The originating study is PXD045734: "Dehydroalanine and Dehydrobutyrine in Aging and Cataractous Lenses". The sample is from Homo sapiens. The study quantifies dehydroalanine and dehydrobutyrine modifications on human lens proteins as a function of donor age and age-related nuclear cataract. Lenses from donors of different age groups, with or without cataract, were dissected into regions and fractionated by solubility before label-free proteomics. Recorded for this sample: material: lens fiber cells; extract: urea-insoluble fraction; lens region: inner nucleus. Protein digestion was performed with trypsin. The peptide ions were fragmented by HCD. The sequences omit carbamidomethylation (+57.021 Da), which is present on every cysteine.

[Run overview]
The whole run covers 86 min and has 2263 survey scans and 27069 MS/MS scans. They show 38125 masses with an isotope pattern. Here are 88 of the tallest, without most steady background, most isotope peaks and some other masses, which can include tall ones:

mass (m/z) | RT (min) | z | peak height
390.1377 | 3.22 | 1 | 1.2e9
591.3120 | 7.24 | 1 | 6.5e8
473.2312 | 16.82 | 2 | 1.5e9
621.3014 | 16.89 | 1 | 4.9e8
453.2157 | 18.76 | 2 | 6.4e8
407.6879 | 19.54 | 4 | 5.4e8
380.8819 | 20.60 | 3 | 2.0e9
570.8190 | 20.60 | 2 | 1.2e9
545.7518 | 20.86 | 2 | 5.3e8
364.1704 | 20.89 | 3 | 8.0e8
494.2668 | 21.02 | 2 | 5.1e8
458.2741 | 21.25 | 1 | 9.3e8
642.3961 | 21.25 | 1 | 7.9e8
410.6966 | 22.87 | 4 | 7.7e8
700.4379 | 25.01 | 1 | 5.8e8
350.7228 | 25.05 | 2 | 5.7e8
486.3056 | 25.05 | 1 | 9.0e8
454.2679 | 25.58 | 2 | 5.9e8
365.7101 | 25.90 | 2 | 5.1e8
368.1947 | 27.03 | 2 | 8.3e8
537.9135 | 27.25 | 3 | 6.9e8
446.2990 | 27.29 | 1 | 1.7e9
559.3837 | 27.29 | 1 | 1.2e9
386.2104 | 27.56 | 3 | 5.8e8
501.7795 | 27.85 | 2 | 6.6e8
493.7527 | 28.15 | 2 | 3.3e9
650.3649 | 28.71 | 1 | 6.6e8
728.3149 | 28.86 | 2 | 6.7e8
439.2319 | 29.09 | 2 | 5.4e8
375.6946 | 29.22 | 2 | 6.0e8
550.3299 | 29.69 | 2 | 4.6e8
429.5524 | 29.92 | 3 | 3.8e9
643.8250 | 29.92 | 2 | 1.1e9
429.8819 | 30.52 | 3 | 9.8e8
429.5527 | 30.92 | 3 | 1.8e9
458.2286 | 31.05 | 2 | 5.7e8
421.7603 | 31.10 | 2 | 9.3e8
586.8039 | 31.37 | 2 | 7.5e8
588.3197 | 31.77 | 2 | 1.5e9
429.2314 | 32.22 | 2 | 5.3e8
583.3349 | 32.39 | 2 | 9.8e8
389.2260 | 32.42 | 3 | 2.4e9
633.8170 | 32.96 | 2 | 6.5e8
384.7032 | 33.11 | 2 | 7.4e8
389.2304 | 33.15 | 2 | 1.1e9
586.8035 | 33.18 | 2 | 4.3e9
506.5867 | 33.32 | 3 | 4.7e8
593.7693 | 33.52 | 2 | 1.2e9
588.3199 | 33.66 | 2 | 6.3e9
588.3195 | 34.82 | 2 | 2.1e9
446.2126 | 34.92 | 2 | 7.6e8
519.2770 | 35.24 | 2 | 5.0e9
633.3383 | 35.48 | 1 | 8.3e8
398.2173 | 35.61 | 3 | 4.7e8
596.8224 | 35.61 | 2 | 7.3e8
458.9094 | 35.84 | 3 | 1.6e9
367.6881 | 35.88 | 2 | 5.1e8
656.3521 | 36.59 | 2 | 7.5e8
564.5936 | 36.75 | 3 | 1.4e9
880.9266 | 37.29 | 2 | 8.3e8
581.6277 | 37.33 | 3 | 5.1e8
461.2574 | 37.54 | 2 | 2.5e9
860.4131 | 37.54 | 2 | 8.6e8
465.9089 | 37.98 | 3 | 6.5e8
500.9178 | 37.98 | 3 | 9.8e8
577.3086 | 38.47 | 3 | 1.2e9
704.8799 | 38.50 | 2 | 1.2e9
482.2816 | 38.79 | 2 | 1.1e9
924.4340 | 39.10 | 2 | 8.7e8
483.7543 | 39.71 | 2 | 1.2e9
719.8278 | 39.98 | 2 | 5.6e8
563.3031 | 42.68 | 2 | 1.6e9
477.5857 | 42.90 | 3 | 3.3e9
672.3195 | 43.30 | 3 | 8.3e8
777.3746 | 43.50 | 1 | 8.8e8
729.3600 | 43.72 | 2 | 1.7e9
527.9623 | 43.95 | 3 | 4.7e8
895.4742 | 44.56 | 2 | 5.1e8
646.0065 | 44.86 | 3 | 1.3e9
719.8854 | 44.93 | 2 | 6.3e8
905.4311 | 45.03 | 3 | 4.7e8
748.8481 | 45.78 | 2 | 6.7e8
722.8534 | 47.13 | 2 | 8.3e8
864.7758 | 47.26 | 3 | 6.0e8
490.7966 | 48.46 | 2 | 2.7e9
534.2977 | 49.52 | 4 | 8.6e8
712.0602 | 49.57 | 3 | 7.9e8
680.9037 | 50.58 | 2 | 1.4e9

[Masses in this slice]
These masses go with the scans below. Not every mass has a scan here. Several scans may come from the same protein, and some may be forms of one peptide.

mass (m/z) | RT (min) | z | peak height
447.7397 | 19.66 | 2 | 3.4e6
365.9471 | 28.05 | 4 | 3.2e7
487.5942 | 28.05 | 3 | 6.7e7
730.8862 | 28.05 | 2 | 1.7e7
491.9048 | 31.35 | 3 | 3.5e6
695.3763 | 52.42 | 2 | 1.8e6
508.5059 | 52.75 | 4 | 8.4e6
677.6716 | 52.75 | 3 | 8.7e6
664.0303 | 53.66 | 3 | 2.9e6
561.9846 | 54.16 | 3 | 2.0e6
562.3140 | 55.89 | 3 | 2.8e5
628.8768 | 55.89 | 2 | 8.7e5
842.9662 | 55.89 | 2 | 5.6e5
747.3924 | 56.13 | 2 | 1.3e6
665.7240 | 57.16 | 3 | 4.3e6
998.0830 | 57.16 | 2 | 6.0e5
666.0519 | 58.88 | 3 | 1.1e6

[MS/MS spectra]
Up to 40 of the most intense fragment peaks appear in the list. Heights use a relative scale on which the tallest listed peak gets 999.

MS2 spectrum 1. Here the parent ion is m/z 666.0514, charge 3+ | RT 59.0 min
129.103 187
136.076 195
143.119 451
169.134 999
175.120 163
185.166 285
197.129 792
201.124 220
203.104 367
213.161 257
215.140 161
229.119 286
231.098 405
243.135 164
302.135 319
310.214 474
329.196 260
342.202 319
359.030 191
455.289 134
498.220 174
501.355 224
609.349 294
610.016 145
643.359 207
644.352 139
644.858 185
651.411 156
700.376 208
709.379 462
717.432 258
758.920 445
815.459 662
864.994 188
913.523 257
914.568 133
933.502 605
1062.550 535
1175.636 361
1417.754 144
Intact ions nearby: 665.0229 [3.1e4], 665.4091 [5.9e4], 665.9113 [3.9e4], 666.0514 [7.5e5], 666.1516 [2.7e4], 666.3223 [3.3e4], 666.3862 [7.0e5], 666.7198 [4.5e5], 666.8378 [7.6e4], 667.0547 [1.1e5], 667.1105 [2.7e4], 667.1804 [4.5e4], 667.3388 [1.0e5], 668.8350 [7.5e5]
Ion assignments: y1 +R = 175.12, y4 +KVV = 501.36, y6 +TD = 717.43, y8 +SE = 933.50, y9 +Q[Deamidated] = 1062.55, y10 +L = 1175.64, y11^2 +L = 644.86, y12 +E = 1417.75, y12^2 = 709.38, y13^2 +V = 758.92, y14^2 +L = 815.46, y15^2 +V = 864.99, y16^2 +P = 913.52, y16^3 = 609.35, y12-H2O^2 = 700.38, a2 = 143.12, PV-CO internal = 169.13, VL-CO internal = 185.17, PV internal = 197.13, VE-CO internal = 201.12, ET-CO internal = 203.10, VL internal = 213.16, EL-CO internal = 215.14, VE internal = 229.12, ET internal = 231.10, EL internal = 243.14, LPV internal = 310.21, LVE internal = 342.20, LVEL internal = 455.29, PVLVEL internal = 651.41
ID: GLPVLVELLQ[Deamidated]SETDKVVR (firm, 99%)

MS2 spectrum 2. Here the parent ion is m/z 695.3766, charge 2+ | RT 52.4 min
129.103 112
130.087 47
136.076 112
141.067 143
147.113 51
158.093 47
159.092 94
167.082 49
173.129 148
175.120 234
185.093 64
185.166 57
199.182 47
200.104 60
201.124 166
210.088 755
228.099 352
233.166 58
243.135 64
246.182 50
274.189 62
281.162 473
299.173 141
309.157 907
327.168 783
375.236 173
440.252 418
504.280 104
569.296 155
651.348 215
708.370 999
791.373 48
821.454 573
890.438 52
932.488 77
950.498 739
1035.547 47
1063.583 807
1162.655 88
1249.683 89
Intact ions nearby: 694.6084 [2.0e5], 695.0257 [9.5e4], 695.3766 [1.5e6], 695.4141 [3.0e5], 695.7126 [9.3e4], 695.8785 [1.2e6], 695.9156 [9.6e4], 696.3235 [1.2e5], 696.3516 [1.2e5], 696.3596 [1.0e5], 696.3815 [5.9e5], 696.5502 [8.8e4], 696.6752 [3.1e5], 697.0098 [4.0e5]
Ion assignments: y1 +K = 147.11, y7 = 821.45, y8 +E = 950.50, y9 +L = 1063.58, y10 +V = 1162.66, b2 +[Carbamyl]-SP = 228.10, b3 +V = 327.17, b4 +L = 440.25, b5 +E = 569.30, y1-H2O = 129.10, y1-NH3 = 130.09, y8-H2O = 932.49, b2-H2O = 210.09, b3-H2O = 309.16, a2 = 200.10, a3 = 299.17, LE internal = 243.14
ID: [Carbamyl]-SPVLEKSSM[Oxidation]PKK (speculative, 35%); alternatively none of these (fair, 65%)

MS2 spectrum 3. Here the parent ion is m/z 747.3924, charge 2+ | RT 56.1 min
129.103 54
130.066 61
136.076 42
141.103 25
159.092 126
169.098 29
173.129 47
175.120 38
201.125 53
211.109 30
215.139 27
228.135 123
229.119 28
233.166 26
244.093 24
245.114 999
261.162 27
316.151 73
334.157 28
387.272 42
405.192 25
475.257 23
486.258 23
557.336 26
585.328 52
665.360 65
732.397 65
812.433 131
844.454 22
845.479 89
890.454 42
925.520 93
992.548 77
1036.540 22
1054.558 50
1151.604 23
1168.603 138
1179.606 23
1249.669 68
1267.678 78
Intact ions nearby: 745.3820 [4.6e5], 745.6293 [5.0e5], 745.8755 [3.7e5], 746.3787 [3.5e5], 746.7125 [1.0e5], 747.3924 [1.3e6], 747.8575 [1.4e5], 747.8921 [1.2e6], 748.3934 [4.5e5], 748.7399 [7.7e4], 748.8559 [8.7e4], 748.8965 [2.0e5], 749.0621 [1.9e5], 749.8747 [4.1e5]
Ion assignments: y2 +PE = 245.11, y3 +A = 316.15, b4 = 486.26, b5 +V = 585.33, b6 +F = 732.40, b7 +I = 845.48, b8 +F = 992.55, b10 +WA = 1249.67, a5 = 557.34, AP-CO internal = 141.10, AP internal = 169.10, DL-CO internal = 201.13, DL internal = 229.12, FI-CO internal = 233.17, FI internal = 261.16, FW internal = 334.16, FWA internal = 405.19, DLVF internal = 475.26, immonium W = 159.09
ID: KEDLVFIFWAPE (firm, 99%)

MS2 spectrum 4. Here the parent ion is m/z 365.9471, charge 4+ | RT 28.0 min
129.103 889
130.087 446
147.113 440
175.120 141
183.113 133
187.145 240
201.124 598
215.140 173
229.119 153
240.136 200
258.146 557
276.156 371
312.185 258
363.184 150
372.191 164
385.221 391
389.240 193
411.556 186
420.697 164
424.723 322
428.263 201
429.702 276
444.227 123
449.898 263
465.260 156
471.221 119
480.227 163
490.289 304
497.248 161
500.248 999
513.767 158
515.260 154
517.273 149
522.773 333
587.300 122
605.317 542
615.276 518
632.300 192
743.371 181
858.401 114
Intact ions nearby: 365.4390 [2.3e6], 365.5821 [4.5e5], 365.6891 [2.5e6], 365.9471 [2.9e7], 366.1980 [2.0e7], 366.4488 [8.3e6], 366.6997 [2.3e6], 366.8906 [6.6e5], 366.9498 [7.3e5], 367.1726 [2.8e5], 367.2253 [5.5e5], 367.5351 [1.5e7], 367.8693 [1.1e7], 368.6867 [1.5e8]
Ion assignments: y1 +K = 147.11, y2 +E = 276.16, y3 +I = 389.24, y4 +T = 490.29, y5 +D = 605.32, y7^2 +DK = 424.72, y10^3 +LRD = 411.56, y11^3 +D = 449.90, b2 +LD = 229.12, y1-H2O = 129.10, y1-NH3 = 130.09, y2-H2O = 258.15, y5-H2O = 587.30, a2 = 201.12, DLR internal = 385.22, DLRD internal = 500.25, RDDK internal = 515.26
ID: LDLRDDKDTIEK (good, 90%)

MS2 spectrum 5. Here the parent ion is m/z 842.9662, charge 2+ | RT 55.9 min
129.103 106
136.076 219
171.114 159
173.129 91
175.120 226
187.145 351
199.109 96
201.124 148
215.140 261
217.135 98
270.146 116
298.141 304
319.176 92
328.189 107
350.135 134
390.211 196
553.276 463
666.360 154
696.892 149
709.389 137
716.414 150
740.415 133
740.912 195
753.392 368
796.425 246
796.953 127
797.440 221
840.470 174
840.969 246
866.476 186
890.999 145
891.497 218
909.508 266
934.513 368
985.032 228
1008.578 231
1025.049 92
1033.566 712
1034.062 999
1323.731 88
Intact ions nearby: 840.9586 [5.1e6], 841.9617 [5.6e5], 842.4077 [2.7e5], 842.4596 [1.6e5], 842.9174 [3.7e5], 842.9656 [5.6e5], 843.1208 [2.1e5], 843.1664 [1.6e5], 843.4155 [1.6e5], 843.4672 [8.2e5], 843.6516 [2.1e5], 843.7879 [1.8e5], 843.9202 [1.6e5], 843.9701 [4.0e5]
Ion assignments: y7 = 709.39, y8 +S = 796.43, y9 +L = 909.51, y10 +V = 1008.58, y13 +SN[Deamidated]I = 1323.73, b2 +TL = 215.14, b10 = 1033.57, y1-H2O = 129.10, y9-H2O = 891.50, a2 = 187.15, N[Deamidated]IV internal = 328.19, FSN[Deamidated] internal = 350.14
ID: TLFSN[Deamidated]IVLSGGSTLFK (good, 90%)

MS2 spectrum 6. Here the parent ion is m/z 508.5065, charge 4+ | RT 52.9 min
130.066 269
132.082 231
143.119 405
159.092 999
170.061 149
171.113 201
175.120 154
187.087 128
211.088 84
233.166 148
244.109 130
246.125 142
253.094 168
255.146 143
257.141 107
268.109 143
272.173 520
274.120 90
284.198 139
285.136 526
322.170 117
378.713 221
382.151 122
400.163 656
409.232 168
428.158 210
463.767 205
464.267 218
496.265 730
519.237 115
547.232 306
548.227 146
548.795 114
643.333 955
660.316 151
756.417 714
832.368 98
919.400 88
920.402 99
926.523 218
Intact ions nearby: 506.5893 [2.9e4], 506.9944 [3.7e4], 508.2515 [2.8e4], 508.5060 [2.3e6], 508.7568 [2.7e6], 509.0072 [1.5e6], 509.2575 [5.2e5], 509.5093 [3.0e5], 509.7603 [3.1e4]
Ion assignments: y1 +R = 175.12, y2 +P = 272.17, y3 +H = 409.23, y4 +S = 496.27, y5 +F = 643.33, y5^2 = 322.17, y6 +L = 756.42, y6^2 = 378.71, y8 +GI = 926.52, y8^2 = 463.77, b2 +FH = 285.14, b3 +D = 400.16, b4 +F = 547.23, b4^2 = 274.12, b5 +L = 660.32, b7 +GD = 832.37, b8 +S = 919.40, y2-NH3 = 255.15, b3-H2O = 382.15, a2 = 257.14, a4 = 519.24, LG-CO internal = 143.12, LG internal = 171.11, WG internal = 244.11, HD internal = 253.09, GIL internal = 284.20, immonium W = 159.09, y8^2 isotope = 464.27, b8 isotope = 920.40
ID: FHDFLGDSWGILFSHPR (firm, 99%)

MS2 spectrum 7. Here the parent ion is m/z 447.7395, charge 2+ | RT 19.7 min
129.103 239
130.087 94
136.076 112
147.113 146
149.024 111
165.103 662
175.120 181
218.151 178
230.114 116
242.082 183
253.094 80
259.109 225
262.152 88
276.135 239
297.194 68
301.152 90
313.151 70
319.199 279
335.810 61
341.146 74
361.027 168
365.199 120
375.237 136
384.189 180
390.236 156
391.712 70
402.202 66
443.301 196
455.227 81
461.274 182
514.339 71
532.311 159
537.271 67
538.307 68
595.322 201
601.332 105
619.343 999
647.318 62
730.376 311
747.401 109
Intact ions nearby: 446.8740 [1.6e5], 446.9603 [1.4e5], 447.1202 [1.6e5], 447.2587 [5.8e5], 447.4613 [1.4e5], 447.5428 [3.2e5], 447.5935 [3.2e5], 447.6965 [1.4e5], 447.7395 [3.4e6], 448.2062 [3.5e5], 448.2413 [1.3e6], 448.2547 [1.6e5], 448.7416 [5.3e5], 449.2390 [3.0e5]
Ion assignments: y1 +K = 147.11, y2 +A = 218.15, y3 +T = 319.20, y4 +A = 390.24, y5 +A = 461.27, y6 +A = 532.31, y7 +S = 619.34, y8 +Q = 747.40, b2 +FQ = 276.14, y1-H2O = 129.10, y1-NH3 = 130.09, y7-H2O = 601.33, y8-NH3 = 730.38, y8-H2O^2 = 365.20, b2-NH3 = 259.11, SAA internal = 230.11, SAAA internal = 301.15
ID: FQSAAATAK (firm, 99%)

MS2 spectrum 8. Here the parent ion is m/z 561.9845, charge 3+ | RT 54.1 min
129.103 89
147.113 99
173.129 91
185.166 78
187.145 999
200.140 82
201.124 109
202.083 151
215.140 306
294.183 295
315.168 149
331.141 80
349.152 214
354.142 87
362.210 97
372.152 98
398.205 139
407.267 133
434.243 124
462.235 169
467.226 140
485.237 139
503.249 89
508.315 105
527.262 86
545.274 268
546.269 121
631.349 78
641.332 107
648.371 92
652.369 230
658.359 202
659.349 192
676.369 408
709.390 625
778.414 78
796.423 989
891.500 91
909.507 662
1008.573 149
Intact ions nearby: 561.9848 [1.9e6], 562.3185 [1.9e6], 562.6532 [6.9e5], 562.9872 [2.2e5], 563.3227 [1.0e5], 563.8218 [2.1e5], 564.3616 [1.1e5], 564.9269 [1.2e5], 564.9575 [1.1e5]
Against scan 5, the neutral mass is about 0.99 Da lighter. Recurring here: that scan's b2, y7, y8, y9 and y10.
Ion assignments: y1 +K = 147.11, y2 +F = 294.18, y3 +L = 407.27, y4 +T = 508.32, y6 +GS = 652.37, y7 +G = 709.39, y8 +S = 796.42, y9 +L = 909.51, y10 +V = 1008.57, b2 +TL = 215.14, b3 +F = 362.21, b6 +SNI = 676.37, y1-H2O = 129.10, y8-H2O = 778.41, y9-H2O = 891.50, b5-H2O = 545.27, b6-H2O = 658.36, b6-NH3 = 659.35, a2 = 187.15, a6 = 648.37, LS-CO internal = 173.13, LS internal = 201.12, SN internal = 202.08, SNI internal = 315.17, FSN-H2O internal = 331.14, FSN internal = 349.15, LFSN internal = 462.24
ID: TLFSNIVLSGGSTLFK (firm, 99%)

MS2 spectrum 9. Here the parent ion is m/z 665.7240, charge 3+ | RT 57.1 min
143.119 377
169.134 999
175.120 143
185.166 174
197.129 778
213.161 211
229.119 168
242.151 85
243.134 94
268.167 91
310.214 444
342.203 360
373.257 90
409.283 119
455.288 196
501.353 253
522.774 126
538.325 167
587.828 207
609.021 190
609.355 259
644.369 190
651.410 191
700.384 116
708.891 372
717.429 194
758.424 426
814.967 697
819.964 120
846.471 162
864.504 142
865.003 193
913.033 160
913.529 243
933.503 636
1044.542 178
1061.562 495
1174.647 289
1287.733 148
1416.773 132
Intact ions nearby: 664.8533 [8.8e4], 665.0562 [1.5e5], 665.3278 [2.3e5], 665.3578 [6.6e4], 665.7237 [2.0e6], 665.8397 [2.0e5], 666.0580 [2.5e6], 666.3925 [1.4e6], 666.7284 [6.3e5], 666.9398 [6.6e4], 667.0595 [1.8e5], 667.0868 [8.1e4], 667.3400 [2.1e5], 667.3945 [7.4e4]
Against scan 1, the neutral mass is about 0.98 Da lighter. Recurring here: that scan's y1, y4, y6 and y8. Shifted by that mass, divided by the ion's charge: that scan's y9 to 1061.56, y10 to 1174.65, y11^2 to 644.37, y12 to 1416.77, y12^2 to 708.89.
Ion assignments: y1 +R = 175.12, y3 +VV = 373.26, y4 +K = 501.35, y6 +TD = 717.43, y7 +E = 846.47, y8 +S = 933.50, y9 +Q = 1061.56, y10 +L = 1174.65, y10^2 = 587.83, y11 +L = 1287.73, y11^2 = 644.37, y12 +E = 1416.77, y12^2 = 708.89, y13^2 +V = 758.42, y14^2 +L = 814.97, y15^2 +V = 864.50, y16^2 +P = 913.03, y16^3 = 609.02, b3 +GLP = 268.17, y9-NH3 = 1044.54, y9-NH3^2 = 522.77, y12-NH3^2 = 700.38, a2 = 143.12, PV-CO internal = 169.13, VL-CO internal = 185.17, PV internal = 197.13, VL internal = 213.16, VE internal = 229.12, LQ internal = 242.15, EL internal = 243.13, LPV internal = 310.21, LVE internal = 342.20, PVLV internal = 409.28, LVEL internal = 455.29, PVLVE internal = 538.33, PVLVEL internal = 651.41, y16^3 isotope = 609.36, y15^2 isotope = 865.00, y16^2 isotope = 913.53
ID: GLPVLVELLQSETDKVVR (firm, 99%)

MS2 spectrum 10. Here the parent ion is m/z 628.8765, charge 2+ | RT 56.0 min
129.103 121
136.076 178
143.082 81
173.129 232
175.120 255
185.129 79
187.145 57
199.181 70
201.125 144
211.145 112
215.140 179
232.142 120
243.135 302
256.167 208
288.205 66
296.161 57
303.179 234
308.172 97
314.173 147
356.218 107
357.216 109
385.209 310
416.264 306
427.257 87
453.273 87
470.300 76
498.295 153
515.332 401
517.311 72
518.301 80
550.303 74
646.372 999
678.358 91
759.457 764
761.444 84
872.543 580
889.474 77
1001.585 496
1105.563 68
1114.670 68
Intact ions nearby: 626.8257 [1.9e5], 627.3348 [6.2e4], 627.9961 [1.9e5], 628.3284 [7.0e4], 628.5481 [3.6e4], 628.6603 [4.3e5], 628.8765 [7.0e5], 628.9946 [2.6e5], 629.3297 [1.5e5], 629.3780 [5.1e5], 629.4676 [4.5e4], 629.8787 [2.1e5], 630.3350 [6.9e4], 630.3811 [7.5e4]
Ion assignments: y1 +R = 175.12, y2 +G = 232.14, y3 +A = 303.18, y4 +L = 416.26, y5 +V = 515.33, y6 +M = 646.37, y7 +L = 759.46, y8 +L = 872.54, y9 +E = 1001.59, y10 +I = 1114.67, b2 +AA = 143.08, b3 +I = 256.17, b4 +E = 385.21, b5 +L = 498.30, a4 = 357.22, a5 = 470.30, AI internal = 185.13, IE-CO internal = 215.14, IE internal = 243.14, AIE-H2O internal = 296.16, AIE internal = 314.17, IEL internal = 356.22, AIEL internal = 427.26
ID: AAIELLMVLAGR (firm, 99%)

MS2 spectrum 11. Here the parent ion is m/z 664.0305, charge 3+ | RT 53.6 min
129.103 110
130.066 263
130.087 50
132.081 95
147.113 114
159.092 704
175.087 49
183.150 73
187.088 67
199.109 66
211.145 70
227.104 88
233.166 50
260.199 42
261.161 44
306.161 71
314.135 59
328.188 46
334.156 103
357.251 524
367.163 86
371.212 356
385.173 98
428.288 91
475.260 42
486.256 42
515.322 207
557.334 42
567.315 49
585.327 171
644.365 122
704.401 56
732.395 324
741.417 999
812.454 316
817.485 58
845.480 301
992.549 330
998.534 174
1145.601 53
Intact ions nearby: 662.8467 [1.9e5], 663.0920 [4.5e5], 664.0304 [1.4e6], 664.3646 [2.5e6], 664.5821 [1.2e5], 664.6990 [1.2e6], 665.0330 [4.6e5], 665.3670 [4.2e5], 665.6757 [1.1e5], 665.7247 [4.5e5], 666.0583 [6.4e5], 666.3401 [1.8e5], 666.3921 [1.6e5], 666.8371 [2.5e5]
Against scan 3, the neutral mass is about 496.30 Da heavier. Recurring here: scan 3's b4, b5, b6, b7 and b8. Moved by the same mass: scan 3's y2 to 741.42 (y7 here), y3 to 812.45 (y8 here).
Ion assignments: y1 +K = 147.11, y2 +L = 260.20, y3 +P = 357.25, y4 +A = 428.29, y5 +S = 515.32, y6 +E = 644.37, y7 +P = 741.42, y7^2 = 371.21, y8 +A = 812.45, y9 +W = 998.53, y10 +F = 1145.60, b3^2 +KED = 187.09, b4 +L = 486.26, b5 +V = 585.33, b6 +F = 732.40, b7 +I = 845.48, b8 +F = 992.55, y1-H2O = 129.10, y1-NH3 = 130.09, b5-H2O = 567.32, a5 = 557.33, a6 = 704.40, a7 = 817.49, PL-CO internal = 183.15, PE-CO internal = 199.11, PL internal = 211.15, PE internal = 227.10, FI-CO internal = 233.17, FI internal = 261.16, FW-CO internal = 306.16, PES internal = 314.14, DLV internal = 328.19, FW internal = 334.16, APES internal = 385.17, DLVF internal = 475.26, immonium W = 159.09
ID: KEDLVFIFWAPESAPLK (firm, 99%)

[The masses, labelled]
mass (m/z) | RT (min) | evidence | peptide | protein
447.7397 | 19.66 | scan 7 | FQSAAATAK | ARVCF
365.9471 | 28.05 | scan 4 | LDLRDDKDTIEK | RAC1 (or a close relative)
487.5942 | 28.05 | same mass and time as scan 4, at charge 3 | LDLRDDKDTIEK | RAC1 (or a close relative)
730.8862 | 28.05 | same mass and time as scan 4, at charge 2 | LDLRDDKDTIEK | RAC1 (or a close relative)
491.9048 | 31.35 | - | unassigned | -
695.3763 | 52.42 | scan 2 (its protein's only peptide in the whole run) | [Carbamyl]-SPVLEKSSM[Oxidation]PKK (only a guess) | LAD1, if the peptide is right (rests on one peptide)
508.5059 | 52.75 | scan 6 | FHDFLGDSWGILFSHPR | PRDX6
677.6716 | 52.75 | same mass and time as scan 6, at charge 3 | FHDFLGDSWGILFSHPR | PRDX6
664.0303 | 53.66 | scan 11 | KEDLVFIFWAPESAPLK | CFL2 (or a close relative)
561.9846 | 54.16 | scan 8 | TLFSNIVLSGGSTLFK | ACTR1A
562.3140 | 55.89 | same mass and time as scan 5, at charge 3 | TLFSN[Deamidated]IVLSGGSTLFK | ACTR1A
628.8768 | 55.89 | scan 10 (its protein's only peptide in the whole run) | AAIELLMVLAGR | FBXL8 (rests on one peptide)
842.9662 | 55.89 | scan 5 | TLFSN[Deamidated]IVLSGGSTLFK | ACTR1A
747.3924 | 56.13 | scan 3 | KEDLVFIFWAPE | CFL2 (or a close relative)
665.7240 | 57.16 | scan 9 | GLPVLVELLQSETDKVVR | ARVCF
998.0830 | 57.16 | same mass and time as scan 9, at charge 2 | GLPVLVELLQSETDKVVR | ARVCF
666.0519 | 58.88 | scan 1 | GLPVLVELLQ[Deamidated]SETDKVVR | ARVCF

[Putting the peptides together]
- Scans 1, 7 and 9: 2 peptides of Splicing regulator ARVCF (ARVCF, O00192). These scans cover residues 710-727 and 849-857 of its 962 residues.
- Scans 3 and 11: 2 peptides of Cofilin-2 (CFL2, Q9Y281). These scans cover residues 96-112 of its 166 residues. Each could also come from a close relative.